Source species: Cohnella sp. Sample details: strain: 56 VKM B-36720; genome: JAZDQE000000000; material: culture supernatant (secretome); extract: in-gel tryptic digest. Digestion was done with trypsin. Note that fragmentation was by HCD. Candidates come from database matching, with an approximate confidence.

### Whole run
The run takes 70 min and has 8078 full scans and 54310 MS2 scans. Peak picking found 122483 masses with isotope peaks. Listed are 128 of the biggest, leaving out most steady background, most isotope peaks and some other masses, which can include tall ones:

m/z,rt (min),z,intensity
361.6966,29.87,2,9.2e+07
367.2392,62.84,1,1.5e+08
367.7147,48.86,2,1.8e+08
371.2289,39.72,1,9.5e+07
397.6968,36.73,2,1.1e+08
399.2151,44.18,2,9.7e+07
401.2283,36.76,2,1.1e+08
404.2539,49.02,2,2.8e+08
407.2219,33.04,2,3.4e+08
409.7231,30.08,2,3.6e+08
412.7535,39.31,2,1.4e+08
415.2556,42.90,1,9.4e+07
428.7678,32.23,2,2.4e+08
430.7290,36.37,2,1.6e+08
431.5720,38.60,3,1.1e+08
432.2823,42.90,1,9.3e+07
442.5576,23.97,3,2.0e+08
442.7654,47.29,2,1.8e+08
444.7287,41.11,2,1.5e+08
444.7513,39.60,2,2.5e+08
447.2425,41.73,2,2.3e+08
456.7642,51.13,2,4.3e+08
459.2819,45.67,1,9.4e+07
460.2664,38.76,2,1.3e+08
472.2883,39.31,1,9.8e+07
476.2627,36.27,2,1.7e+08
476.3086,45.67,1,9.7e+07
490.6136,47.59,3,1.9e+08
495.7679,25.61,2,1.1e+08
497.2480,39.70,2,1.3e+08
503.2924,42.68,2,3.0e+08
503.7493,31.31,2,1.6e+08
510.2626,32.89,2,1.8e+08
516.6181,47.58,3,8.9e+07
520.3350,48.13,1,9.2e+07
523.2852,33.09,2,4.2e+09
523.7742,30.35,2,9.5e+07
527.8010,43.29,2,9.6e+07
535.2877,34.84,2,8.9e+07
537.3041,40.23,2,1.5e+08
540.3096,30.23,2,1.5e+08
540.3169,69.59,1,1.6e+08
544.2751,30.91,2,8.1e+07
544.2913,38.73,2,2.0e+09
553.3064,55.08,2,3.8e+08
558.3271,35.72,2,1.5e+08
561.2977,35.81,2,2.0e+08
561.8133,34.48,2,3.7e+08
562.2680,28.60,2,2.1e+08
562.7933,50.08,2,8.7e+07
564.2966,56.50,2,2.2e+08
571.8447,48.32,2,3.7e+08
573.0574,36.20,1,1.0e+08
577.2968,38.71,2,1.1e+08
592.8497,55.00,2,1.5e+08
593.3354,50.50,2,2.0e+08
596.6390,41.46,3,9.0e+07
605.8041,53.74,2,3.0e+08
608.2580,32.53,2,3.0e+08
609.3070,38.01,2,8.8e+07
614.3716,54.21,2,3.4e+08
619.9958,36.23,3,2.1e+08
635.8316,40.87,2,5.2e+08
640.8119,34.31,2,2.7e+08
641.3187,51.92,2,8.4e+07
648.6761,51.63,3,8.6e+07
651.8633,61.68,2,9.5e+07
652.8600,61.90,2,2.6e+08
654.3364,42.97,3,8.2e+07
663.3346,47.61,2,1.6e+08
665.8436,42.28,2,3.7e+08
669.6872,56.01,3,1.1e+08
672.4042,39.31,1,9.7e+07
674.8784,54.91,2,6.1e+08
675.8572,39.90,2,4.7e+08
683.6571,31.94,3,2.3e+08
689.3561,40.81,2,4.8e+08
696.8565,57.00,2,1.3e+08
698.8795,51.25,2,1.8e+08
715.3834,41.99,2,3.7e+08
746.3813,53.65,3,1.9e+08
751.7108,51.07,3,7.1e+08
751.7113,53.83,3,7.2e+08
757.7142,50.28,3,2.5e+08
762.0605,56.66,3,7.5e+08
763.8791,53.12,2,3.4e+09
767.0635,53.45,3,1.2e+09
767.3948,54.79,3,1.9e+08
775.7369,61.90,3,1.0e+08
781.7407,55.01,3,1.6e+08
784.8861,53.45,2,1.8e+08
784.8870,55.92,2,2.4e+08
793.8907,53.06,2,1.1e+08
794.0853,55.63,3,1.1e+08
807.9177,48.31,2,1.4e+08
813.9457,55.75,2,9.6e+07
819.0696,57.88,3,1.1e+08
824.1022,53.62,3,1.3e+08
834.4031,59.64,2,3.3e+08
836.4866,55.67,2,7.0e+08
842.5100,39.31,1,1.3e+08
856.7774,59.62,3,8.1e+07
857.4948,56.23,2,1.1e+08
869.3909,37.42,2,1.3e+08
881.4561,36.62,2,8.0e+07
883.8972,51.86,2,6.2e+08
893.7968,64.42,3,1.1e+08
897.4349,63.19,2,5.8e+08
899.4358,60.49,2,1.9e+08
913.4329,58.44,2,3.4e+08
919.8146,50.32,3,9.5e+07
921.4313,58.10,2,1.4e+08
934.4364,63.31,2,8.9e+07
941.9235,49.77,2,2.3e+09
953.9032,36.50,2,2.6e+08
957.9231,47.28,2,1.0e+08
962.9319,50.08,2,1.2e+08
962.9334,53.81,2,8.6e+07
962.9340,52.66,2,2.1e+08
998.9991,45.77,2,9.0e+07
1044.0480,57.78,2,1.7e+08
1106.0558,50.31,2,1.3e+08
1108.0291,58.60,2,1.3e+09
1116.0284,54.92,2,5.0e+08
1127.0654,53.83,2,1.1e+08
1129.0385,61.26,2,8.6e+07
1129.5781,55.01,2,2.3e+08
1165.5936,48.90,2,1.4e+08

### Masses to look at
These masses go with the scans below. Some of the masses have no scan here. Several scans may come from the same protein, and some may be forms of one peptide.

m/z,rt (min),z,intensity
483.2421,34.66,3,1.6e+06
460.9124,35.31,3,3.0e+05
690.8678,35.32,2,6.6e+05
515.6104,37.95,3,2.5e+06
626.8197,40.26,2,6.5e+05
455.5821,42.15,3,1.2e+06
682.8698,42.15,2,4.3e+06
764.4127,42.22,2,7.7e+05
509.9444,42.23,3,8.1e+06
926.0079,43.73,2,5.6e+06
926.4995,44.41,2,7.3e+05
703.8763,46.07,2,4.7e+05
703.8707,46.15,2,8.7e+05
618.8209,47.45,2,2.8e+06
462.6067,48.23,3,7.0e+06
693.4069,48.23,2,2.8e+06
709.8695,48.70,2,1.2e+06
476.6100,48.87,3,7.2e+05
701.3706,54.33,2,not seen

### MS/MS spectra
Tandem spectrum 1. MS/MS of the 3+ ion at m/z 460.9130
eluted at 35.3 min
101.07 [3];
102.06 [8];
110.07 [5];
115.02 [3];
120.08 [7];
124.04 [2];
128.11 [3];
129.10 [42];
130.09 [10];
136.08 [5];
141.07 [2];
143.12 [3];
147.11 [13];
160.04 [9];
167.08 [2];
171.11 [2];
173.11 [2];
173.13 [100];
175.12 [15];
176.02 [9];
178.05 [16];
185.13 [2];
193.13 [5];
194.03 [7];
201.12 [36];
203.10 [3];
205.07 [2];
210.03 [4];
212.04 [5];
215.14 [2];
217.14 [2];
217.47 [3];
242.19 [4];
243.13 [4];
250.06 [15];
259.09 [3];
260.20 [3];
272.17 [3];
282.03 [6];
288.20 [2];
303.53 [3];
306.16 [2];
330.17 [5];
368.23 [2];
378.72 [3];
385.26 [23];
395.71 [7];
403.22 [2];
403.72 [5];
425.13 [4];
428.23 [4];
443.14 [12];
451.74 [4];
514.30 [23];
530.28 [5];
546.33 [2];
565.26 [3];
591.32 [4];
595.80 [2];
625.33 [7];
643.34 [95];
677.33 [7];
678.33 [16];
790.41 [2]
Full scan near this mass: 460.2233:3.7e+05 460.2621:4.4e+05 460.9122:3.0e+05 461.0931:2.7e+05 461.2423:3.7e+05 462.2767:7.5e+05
Potential peptides:
#1 KSVFEPM(+15.99)QTGIK (90%)
Ion assignments: y1 147.11; y2 260.20; y5 546.33; y7 790.41; y7^2+ 395.71; b5 591.32; y1-H2O 129.10; y1-NH3 130.09; y2-H2O 242.19; y4-NH3^2+ 201.12; imm. Q 101.07; imm. E 102.06; imm. F 120.08

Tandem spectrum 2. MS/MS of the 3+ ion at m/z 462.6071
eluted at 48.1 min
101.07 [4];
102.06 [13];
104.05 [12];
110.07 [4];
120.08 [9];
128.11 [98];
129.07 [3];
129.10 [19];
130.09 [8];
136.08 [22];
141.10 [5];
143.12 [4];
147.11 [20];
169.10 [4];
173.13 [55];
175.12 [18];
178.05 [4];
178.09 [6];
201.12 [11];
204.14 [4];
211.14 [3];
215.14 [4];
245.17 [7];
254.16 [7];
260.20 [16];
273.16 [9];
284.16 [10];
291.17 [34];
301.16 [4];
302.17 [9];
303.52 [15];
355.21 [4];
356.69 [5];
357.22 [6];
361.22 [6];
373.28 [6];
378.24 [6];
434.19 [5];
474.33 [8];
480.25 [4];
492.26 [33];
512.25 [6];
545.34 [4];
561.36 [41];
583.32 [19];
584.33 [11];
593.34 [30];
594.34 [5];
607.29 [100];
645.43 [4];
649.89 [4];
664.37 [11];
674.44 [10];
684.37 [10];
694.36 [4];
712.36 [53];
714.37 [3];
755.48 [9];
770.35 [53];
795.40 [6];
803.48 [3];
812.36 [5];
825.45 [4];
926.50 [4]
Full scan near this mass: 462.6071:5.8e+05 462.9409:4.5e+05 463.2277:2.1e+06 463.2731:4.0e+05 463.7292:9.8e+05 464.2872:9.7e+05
Potential peptides:
#1 SIRPEEISTLIK (99%)
Ion assignments: y1 147.11; y2 260.20; y3 373.28; y4 474.33; y5 561.36; y6 674.44; y7 803.48; y10^2+ 593.34; y11^2+ 649.89; b2 201.12; b3 357.22; b5 583.32; b6 712.36; b6^2+ 356.69; b7 825.45; y1-H2O 129.10; y1-NH3 130.09; b6-H2O 694.36; a2 173.13; a6 684.37; int(IST-H2O) 284.16; int(IST) 302.17; int(RPEE) 512.25; imm. E 102.06

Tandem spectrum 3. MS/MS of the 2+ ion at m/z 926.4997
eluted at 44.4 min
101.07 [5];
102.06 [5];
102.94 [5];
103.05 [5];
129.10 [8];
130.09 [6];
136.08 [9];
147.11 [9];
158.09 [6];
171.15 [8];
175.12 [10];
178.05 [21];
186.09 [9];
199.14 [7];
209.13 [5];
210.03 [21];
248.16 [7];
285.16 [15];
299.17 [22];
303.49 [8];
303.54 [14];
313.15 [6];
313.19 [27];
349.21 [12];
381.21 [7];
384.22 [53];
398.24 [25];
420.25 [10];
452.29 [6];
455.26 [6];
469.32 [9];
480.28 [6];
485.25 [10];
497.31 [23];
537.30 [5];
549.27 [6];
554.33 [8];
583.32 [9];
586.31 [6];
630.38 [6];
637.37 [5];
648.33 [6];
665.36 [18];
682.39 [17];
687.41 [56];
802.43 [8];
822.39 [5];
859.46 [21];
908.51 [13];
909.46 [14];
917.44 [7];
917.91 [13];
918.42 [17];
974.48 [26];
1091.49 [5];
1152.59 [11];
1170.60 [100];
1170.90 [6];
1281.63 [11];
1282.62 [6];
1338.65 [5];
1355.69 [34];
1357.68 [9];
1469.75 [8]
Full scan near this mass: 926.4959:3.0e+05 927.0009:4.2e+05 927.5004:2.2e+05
Potential peptides:
#1 VVNALGQPVDGN(+0.98)GPIATTK (99%)
Ion assignments: y1 147.11; y2 248.16; y3 349.21; y4 420.25; y6 630.38; y7 687.41; y8 802.43; y9 859.46; y10 974.48; y12 1170.60; y14 1355.69; b2 199.14; b3 313.19; b4 384.22; b5 497.31; b6 554.33; b7 682.39; y1-H2O 129.10; y1-NH3 130.09; y12-H2O 1152.59; y13-NH3 1281.63; y14-NH3 1338.65; b5-NH3 480.28; b6-NH3 537.30; b7-NH3 665.36; a2 171.15; a5 469.32; int(NA-CO) 158.09; int(NA) 186.09; int(VNA) 285.16; int(NAL) 299.17; int(VNAL) 398.24; imm. Q 101.07

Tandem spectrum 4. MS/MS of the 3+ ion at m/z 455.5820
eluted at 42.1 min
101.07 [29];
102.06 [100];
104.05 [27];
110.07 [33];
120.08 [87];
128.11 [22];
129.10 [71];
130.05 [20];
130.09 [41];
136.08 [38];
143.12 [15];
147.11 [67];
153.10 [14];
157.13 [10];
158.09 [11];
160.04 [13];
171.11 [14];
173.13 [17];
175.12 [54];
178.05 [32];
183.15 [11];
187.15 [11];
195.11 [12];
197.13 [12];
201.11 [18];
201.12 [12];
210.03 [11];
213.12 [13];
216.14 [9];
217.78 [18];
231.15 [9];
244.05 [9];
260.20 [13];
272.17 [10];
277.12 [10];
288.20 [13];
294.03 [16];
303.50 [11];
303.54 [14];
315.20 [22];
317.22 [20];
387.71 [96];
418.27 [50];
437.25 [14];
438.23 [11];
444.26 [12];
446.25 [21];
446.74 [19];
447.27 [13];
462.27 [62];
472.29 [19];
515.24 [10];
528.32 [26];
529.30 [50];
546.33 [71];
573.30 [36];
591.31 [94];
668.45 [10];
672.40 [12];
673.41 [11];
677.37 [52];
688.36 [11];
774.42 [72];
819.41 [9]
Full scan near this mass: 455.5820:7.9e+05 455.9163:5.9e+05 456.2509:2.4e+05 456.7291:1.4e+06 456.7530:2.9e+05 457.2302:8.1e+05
Compared with scan 1, the neutral mass is about 15.99 Da lighter. Recurring here: that scan's b5, y1, y2 and y5. Moved by the same mass, divided by the ion's charge: that scan's y7 to 774.42, y7^2+ to 387.71.
Potential peptides:
#1 KSVFEPMQTGIK (99%)
Ion assignments: y1 147.11; y2 260.20; y3 317.22; y4 418.27; y5 546.33; y6 677.37; y7 774.42; y7^2+ 387.71; b2 216.14; b3 315.20; b4 462.27; b5 591.31; b7 819.41; y1-H2O 129.10; y1-NH3 130.09; y4-NH3^2+ 201.12; y5-H2O 528.32; y5-NH3 529.30; b4-H2O 444.26; b5-H2O 573.30; int(GI-CO) 143.12; int(GI) 171.11; int(FE) 277.12; imm. Q 101.07; imm. E 102.06; imm. M 104.05; imm. F 120.08

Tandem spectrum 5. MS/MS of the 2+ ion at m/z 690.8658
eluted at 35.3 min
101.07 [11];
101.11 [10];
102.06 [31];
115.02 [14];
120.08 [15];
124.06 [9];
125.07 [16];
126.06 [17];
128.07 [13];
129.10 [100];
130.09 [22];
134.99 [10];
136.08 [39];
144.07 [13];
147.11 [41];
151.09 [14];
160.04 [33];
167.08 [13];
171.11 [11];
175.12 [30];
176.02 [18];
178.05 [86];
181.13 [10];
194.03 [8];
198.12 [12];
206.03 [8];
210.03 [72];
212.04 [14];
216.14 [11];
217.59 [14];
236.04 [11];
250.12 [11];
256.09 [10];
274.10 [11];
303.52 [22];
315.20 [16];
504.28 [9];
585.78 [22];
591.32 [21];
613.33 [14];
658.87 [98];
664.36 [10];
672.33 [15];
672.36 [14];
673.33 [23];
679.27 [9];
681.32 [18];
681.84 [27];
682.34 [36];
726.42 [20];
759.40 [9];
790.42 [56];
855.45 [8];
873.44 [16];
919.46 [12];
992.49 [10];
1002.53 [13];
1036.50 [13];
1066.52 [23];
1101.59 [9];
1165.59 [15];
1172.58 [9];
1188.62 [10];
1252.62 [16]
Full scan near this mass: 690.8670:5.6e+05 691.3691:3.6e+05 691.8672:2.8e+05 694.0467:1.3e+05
The same neutral mass as scan 1, at another charge and at about the same time. Shared peaks include that scan's b5, y1 and y7.
Potential peptides:
#1 KSVFEPM(+15.99)QTGIK (99%)
Ion assignments: y1 147.11; y7 790.42; y8 919.46; y9 1066.52; y10 1165.59; y11 1252.62; b2 216.14; b3 315.20; b5 591.32; y1-H2O 129.10; y1-NH3 130.09; y7-CH4SO 726.42; y9-CH4SO 1002.53; y10-CH4SO 1101.59; y11-CH4SO 1188.62; b2-H2O 198.12; a1 101.11; p-CH4SO^2+ 658.87; p-NH3^2+ 682.34; imm. Q 101.07; imm. E 102.06; imm. F 120.08

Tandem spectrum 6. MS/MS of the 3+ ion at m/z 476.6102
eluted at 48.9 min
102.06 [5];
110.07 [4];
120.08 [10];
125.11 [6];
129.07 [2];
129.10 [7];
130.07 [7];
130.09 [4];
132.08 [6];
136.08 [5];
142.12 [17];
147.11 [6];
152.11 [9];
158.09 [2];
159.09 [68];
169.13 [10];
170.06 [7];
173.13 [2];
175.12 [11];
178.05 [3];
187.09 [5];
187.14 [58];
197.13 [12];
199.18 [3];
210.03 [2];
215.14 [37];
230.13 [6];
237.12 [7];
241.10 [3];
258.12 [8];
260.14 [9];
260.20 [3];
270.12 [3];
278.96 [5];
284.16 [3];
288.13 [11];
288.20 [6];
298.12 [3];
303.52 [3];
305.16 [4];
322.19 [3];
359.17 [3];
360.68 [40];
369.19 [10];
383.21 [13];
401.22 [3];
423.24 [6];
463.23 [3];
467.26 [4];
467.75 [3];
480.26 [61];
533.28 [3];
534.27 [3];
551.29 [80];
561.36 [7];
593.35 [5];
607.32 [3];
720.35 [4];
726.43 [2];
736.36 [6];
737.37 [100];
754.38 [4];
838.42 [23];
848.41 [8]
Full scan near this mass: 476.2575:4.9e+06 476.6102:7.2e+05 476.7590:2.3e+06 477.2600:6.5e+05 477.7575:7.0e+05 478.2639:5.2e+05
Compared with scan 2, this peptide measures about 42.01 Da heavier. The peaks in common include scan 2's y1, y2, y5 and y10^2+. Shifted by that mass: that scan's b6 to 754.38.
Potential peptides:
#1 (+42.01)-SIRPEEISTLIK (98%)
Ion assignments: y1 147.11; y2 260.20; y3^2+ 187.14; y5 561.36; y10^2+ 593.35; b6 754.38; y1-H2O 129.10; y1-NH3 130.09; b5-H2O 607.32; b6-H2O 736.36; a1 102.06; a2 215.14

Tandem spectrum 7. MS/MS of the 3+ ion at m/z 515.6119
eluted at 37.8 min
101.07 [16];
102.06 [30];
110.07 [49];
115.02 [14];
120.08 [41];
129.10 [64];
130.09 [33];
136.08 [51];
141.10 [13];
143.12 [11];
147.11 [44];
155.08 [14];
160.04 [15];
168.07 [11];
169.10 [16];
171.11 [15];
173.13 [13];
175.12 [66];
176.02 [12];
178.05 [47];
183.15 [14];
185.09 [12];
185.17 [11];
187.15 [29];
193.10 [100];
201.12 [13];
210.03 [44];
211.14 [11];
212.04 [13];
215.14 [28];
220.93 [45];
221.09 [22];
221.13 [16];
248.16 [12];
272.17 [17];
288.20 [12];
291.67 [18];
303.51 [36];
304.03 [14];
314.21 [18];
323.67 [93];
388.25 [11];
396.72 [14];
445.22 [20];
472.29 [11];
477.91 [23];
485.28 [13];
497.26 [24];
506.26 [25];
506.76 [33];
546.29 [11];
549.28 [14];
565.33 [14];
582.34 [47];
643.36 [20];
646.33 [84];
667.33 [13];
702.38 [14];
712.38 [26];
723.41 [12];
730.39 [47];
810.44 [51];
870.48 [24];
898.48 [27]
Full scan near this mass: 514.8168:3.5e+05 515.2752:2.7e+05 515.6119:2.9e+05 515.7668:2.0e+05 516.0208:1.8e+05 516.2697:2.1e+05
Potential peptides:
#1 FRPIESPAPGVM(+15.99)AR isolated at M+1 (75%)
Ion assignments: y1 175.12; y5 549.28; y6 646.33; y6^2+ 323.67; b5 643.36; b6 730.39; b8 898.48; y6-CH4SO 582.34; y6-CH4SO^2+ 291.67; b6-H2O 712.38; a8 870.48; imm. E 102.06; imm. F 120.08

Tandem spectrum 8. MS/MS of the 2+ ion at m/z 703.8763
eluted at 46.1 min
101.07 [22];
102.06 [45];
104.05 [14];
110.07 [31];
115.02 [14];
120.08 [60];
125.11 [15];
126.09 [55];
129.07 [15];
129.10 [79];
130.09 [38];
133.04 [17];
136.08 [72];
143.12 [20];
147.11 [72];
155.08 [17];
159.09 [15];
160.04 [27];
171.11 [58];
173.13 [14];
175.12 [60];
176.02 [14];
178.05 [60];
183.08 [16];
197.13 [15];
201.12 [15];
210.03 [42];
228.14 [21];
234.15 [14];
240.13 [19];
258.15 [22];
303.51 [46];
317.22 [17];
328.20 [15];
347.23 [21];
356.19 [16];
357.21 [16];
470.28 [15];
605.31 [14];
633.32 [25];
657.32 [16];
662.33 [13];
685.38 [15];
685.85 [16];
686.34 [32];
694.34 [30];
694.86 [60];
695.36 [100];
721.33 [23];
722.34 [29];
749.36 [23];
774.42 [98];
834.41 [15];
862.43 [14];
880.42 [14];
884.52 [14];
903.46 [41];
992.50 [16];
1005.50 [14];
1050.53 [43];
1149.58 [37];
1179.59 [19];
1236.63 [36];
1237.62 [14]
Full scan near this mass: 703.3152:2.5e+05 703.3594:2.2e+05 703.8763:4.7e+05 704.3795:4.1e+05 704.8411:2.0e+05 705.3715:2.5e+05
Relative to scan 4, this peptide measures about 42.01 Da heavier. Recurring here: that scan's y1, y3 and y7. Moved by the same mass: that scan's b2 to 258.15, b3 to 357.21, b5 to 633.32.
Potential peptides:
#1 (+42.01)-KSVFEPMQTGIK (90%)
Ion assignments: y1 147.11; y3 317.22; y7 774.42; y8 903.46; y9 1050.53; y10 1149.58; y11 1236.63; b1 171.11; b2 258.15; b3 357.21; b5 633.32; y1-H2O 129.10; y1-NH3 130.09; b2-H2O 240.13; a1 143.12; p-H2O^2+ 694.86; p-NH3^2+ 695.36; imm. Q 101.07; imm. E 102.06; imm. M 104.05; imm. F 120.08

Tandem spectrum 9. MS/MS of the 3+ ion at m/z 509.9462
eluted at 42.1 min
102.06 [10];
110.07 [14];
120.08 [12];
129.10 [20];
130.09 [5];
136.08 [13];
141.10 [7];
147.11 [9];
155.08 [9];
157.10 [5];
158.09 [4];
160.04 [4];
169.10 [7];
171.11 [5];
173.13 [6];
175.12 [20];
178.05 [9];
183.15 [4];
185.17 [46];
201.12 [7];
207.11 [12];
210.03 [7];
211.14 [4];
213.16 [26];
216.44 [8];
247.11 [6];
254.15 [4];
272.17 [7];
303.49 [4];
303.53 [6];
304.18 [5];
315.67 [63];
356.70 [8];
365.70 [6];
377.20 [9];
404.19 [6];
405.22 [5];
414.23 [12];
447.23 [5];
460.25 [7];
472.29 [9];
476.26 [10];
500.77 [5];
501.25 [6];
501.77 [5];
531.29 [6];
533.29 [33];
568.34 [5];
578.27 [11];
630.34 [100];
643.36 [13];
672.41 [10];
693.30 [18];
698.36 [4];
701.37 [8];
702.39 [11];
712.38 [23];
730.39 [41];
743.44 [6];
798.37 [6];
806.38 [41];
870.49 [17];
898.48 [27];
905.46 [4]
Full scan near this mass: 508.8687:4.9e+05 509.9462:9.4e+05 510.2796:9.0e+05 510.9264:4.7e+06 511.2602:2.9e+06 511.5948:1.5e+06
Potential peptides:
#1 FRPIESPAPGVMAR (99%)
Ion assignments: y1 175.12; y3 377.20; y4 476.26; y5 533.29; y6 630.34; y6^2+ 315.67; y7 701.37; b2 304.18; b5 643.36; b6 730.39; b6^2+ 365.70; b7^2+ 414.23; b8 898.48; y1-NH3 158.09; b6-H2O 712.38; b6-H2O^2+ 356.70; b7-H2O^2+ 405.22; a6 702.39; a8 870.49; int(GV-CO) 129.10; int(PA-CO) 141.10; int(PG) 155.08; int(GV) 157.10; int(PA) 169.10; int(PI-CO) 183.15; int(PI) 211.14; int(PGV) 254.15; imm. E 102.06; imm. F 120.08

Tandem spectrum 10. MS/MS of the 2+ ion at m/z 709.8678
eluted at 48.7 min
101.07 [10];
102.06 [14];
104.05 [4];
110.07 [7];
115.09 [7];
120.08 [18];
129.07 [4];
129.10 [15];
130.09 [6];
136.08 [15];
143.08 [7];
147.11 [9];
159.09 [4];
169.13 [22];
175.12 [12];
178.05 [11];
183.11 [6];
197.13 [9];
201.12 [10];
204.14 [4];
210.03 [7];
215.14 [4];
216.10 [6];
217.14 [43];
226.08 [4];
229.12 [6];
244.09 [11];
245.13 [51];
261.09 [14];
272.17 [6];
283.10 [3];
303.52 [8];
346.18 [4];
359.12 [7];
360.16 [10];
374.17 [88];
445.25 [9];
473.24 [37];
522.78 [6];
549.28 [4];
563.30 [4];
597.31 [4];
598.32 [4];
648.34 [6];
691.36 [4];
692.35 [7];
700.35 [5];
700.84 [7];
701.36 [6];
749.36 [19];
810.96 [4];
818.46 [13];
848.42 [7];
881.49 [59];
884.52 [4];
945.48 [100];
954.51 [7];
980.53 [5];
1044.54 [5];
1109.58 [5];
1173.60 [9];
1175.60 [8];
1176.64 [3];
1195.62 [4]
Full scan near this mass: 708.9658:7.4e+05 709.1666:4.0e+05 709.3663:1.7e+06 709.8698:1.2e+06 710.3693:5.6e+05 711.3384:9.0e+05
Potential peptides:
#1 IMEVPVGEAM(+15.99)LGR isolated at M+1 (99%)
Ion assignments: y1 175.12; y5 563.30; y7 749.36; y8 848.42; y9 945.48; y10^2+ 522.78; y11 1173.60; b2 245.13; b3 374.17; b4 473.24; y9-CH4SO 881.49; a2 217.14; a3 346.18; a4 445.25; int(VP-CO) 169.13; int(VP) 197.13; int(EV-CO) 201.12; int(EV) 229.12; int(ME) 261.09; int(MEV) 360.16; imm. E 102.06; imm. M 104.05

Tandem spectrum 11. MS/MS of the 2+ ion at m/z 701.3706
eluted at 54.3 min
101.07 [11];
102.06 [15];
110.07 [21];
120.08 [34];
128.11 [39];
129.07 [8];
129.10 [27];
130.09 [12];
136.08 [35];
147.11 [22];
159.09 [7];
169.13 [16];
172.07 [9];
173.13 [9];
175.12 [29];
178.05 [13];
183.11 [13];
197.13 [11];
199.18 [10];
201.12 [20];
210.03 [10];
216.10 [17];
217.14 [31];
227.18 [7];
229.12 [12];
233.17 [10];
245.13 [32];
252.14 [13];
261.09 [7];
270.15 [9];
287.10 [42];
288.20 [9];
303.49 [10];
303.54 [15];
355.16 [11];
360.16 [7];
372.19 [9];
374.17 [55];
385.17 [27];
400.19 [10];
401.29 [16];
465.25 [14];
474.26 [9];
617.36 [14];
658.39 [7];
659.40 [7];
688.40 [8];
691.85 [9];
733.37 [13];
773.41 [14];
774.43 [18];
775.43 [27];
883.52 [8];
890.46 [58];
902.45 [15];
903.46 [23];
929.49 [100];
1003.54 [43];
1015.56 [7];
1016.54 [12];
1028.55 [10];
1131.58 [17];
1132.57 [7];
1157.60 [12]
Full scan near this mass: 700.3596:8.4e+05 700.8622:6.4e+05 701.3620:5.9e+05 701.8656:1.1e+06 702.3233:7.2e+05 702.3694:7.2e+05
Potential peptides:
#1 IMEVPVGEAMLGR (90%)
Ion assignments: y1 175.12; y7 733.37; y9 929.49; y9^2+ 465.25; y10 1028.55; y11 1157.60; b2 245.13; b3 374.17; a2 217.14; int(MEV) 360.16; imm. E 102.06

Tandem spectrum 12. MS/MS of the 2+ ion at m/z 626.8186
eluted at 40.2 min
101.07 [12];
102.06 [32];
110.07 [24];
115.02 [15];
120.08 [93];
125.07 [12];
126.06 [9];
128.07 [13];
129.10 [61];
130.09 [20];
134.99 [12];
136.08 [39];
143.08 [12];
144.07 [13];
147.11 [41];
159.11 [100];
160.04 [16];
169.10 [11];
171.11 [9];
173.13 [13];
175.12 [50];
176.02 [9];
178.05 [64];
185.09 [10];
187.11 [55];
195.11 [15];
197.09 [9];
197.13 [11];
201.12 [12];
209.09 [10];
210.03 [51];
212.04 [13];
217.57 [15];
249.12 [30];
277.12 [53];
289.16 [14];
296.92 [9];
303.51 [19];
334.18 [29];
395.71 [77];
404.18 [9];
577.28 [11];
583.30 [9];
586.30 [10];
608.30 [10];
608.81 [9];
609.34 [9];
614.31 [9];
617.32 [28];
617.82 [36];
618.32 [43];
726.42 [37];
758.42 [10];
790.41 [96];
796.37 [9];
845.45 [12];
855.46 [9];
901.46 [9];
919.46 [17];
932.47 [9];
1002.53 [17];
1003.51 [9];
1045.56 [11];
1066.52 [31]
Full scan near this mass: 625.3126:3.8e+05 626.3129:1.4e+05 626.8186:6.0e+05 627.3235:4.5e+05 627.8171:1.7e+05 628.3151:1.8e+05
Compared with scan 5, the neutral mass is about 128.09 Da lighter. The peaks in common include scan 5's y1, y7, y8 and y9. Moved by the same mass: scan 5's b3 to 187.11 (b2 here).
Potential peptides:
#1 SVFEPM(+15.99)QTGIK (99%)
Ion assignments: y1 147.11; y7 790.41; y7^2+ 395.71; y8 919.46; y9 1066.52; y10^2+ 583.30; b2 187.11; b3 334.18; y1-H2O 129.10; y1-NH3 130.09; y7-CH4SO 726.42; y8-CH4SO 855.46; y9-CH4SO 1002.53; b2-H2O 169.10; a2 159.11; p-H2O^2+ 617.82; imm. Q 101.07; imm. E 102.06; imm. F 120.08; p-H2O^2+ iso1 618.32

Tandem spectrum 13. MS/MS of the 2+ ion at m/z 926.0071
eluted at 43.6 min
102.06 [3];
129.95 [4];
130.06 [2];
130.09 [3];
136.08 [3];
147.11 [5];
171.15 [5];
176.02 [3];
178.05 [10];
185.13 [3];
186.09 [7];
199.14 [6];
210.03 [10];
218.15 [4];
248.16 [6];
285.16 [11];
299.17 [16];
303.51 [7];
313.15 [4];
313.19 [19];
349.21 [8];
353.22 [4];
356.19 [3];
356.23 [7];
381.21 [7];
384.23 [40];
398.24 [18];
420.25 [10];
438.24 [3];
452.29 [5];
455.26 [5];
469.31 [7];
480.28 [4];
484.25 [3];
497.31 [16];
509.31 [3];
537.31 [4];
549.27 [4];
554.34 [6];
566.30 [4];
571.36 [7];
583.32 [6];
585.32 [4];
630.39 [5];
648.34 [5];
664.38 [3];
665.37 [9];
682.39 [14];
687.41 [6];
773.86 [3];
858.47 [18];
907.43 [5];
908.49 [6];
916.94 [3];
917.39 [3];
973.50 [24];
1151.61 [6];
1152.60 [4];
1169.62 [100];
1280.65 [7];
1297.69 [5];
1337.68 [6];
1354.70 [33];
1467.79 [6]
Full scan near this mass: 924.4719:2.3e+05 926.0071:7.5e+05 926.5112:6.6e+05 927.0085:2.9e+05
Against scan 3, the neutral mass is about 0.99 Da lighter. Shared peaks include scan 3's b6, b7, y1, y2, y3, y4, y6 and y7. Moved by the same mass: that scan's y9 to 858.47, y10 to 973.50, y12 to 1169.62, y14 to 1354.70.
Potential peptides:
#1 VVNALGQPVDGNGPIATTK (99%)
Ion assignments: y1 147.11; y2 248.16; y3 349.21; y4 420.25; y6 630.39; y7 687.41; y9 858.47; y10 973.50; y12 1169.62; y12^2+ 585.32; y14 1354.70; y15 1467.79; b2 199.14; b3 313.19; b4 384.23; b5 497.31; b6 554.34; b7 682.39; y1-NH3 130.09; y12-H2O 1151.61; y12-NH3 1152.60; y13-NH3 1280.65; y14-NH3 1337.68; b5-NH3 480.28; b6-NH3 537.31; b7-H2O 664.38; b7-NH3 665.37; a2 171.15; a4 356.23; a5 469.31; int(AL) 185.13; int(NA) 186.09; int(VNA) 285.16; int(NAL) 299.17; int(VNAL) 398.24

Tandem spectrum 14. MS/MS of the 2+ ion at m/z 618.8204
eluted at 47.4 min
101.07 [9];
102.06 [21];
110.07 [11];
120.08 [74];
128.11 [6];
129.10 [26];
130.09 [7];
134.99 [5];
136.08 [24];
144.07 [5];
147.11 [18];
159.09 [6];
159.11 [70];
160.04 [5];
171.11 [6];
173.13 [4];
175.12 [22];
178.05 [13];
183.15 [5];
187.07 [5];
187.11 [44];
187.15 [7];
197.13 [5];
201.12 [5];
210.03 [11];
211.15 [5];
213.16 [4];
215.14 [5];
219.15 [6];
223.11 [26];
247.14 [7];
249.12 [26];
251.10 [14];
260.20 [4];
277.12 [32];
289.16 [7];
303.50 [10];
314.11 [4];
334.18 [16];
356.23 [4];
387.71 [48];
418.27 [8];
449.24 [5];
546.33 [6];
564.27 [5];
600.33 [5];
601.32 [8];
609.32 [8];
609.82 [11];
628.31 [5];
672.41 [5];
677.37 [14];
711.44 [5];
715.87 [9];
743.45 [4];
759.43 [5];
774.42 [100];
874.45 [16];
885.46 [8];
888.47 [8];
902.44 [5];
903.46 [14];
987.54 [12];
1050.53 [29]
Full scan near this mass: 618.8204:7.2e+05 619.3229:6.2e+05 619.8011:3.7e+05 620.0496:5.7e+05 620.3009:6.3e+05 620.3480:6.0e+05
Relative to scan 12, this peptide measures about 16.00 Da lighter. Recurring here: scan 12's b2, b3 and y1. Shifted by that mass, divided by the ion's charge: that scan's y7 to 774.42, y7^2+ to 387.71, y8 to 903.46, y9 to 1050.53.
Potential peptides:
#1 SVFEPMQTGIK (99%)
Ion assignments: y1 147.11; y2 260.20; y4 418.27; y5 546.33; y6 677.37; y7 774.42; y7^2+ 387.71; y8 903.46; y9 1050.53; b2 187.11; b3 334.18; y1-H2O 129.10; y1-NH3 130.09; y8-H2O 885.46; a2 159.11; p-H2O^2+ 609.82; int(GI) 171.11; int(VF-CO) 219.15; int(VF) 247.14; int(FE-CO) 249.12; int(FE) 277.12; int(PMQTGI) 628.31; imm. Q 101.07; imm. E 102.06; imm. F 120.08

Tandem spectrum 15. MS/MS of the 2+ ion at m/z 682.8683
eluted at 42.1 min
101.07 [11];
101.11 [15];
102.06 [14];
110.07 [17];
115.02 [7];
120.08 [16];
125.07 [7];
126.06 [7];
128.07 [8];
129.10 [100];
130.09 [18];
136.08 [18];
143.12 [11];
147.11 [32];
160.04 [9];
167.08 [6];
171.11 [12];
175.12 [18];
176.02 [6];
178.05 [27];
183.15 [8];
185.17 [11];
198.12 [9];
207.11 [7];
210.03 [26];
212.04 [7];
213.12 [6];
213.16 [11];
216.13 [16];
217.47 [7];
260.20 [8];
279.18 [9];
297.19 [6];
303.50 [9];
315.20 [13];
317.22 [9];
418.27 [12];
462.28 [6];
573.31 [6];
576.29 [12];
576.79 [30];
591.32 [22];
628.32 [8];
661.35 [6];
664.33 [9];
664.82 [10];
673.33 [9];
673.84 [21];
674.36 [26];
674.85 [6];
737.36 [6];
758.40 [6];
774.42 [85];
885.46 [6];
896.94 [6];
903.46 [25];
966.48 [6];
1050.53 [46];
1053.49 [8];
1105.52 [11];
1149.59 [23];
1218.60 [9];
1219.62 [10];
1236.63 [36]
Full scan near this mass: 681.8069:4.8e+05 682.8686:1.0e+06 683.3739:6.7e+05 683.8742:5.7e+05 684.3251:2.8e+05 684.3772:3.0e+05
Same neutral mass as scan 4, at another charge and at about the same time. Recurring here: that scan's b3, b4, b5, y1, y2, y3, y4 and y7.
Potential peptides:
#1 KSVFEPMQTGIK (99%)
Ion assignments: y1 147.11; y2 260.20; y3 317.22; y4 418.27; y7 774.42; y8 903.46; y9 1050.53; y10 1149.59; y11 1236.63; b2 216.13; b3 315.20; b4 462.28; b5 591.32; b10 1105.52; y1-H2O 129.10; y1-NH3 130.09; y8-H2O 885.46; y11-NH3 1219.62; b2-H2O 198.12; b3-H2O 297.19; b5-H2O 573.31; a1 101.11; p-NH3^2+ 674.36; int(GI-CO) 143.12; int(GI) 171.11; int(PMQTGI) 628.32; imm. Q 101.07; imm. E 102.06; imm. F 120.08

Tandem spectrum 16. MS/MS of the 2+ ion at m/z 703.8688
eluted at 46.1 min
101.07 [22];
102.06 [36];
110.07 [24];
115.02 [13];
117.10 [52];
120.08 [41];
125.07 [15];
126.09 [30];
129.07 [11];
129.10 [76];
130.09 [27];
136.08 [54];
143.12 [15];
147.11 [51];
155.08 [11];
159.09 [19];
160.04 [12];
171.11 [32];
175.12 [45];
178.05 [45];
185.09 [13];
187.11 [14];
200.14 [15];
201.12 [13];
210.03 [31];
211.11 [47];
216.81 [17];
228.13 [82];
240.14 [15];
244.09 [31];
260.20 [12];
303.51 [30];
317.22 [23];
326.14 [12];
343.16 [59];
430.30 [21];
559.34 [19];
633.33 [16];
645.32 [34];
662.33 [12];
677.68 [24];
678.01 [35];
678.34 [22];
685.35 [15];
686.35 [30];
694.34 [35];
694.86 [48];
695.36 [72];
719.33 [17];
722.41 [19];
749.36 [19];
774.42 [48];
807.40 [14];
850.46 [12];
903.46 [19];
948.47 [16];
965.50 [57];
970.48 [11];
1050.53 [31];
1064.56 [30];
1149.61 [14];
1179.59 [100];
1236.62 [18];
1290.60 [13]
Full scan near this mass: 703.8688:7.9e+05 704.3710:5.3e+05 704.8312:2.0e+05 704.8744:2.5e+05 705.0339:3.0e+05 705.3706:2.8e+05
The same precursor as scan 8 and at about the same time. Shared peaks include scan 8's b5, y1, y3, y7, y8, y9, y10 and y11.
Potential peptides:
#1 (+42.01)-KSVFEPMQTGIK (85%)
Ion assignments: y1 147.11; y2 260.20; y3 317.22; y7 774.42; y8 903.46; y9 1050.53; y10 1149.61; y11 1236.62; b1 171.11; b5 633.33; y1-H2O 129.10; y1-NH3 130.09; b2-H2O 240.14; a1 143.12; p-NH3^2+ 695.36; imm. Q 101.07; imm. E 102.06; imm. F 120.08

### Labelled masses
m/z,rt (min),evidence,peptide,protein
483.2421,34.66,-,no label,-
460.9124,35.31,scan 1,KSVFEPM(+15.99)QTGIK,atpA
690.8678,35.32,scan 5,KSVFEPM(+15.99)QTGIK,atpA
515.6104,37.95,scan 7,FRPIESPAPGVM(+15.99)AR isolated at M+1 (uncertain),"atpA, if the peptide is right"
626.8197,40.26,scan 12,SVFEPM(+15.99)QTGIK,atpA
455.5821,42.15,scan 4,KSVFEPMQTGIK,atpA
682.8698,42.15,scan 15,KSVFEPMQTGIK,atpA
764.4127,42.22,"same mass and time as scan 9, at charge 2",FRPIESPAPGVMAR,atpA
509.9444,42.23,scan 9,FRPIESPAPGVMAR,atpA
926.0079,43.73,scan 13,VVNALGQPVDGNGPIATTK,atpA
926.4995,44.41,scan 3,VVNALGQPVDGN(+0.98)GPIATTK,atpA
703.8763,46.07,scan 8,(+42.01)-KSVFEPMQTGIK,atpA
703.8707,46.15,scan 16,(+42.01)-KSVFEPMQTGIK,atpA
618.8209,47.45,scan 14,SVFEPMQTGIK,atpA
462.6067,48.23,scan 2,SIRPEEISTLIK,atpA
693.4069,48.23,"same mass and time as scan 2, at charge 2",SIRPEEISTLIK,atpA
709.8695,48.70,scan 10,IMEVPVGEAM(+15.99)LGR isolated at M+1,atpA
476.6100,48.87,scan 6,(+42.01)-SIRPEEISTLIK,atpA
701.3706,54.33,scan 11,IMEVPVGEAMLGR,atpA

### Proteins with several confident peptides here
- Scans 1, 2, 3, 4, 5, 6, 8, 9, 10, 11, 12, 13, 14, 15 and 16: 6 peptides of ATP synthase subunit alpha (atpA, A0ABT6TVB1, Cohnella hashimotonis). These scans cover residues 2-13 and 94-151 of its 504 residues. Scan 7 may belong here too.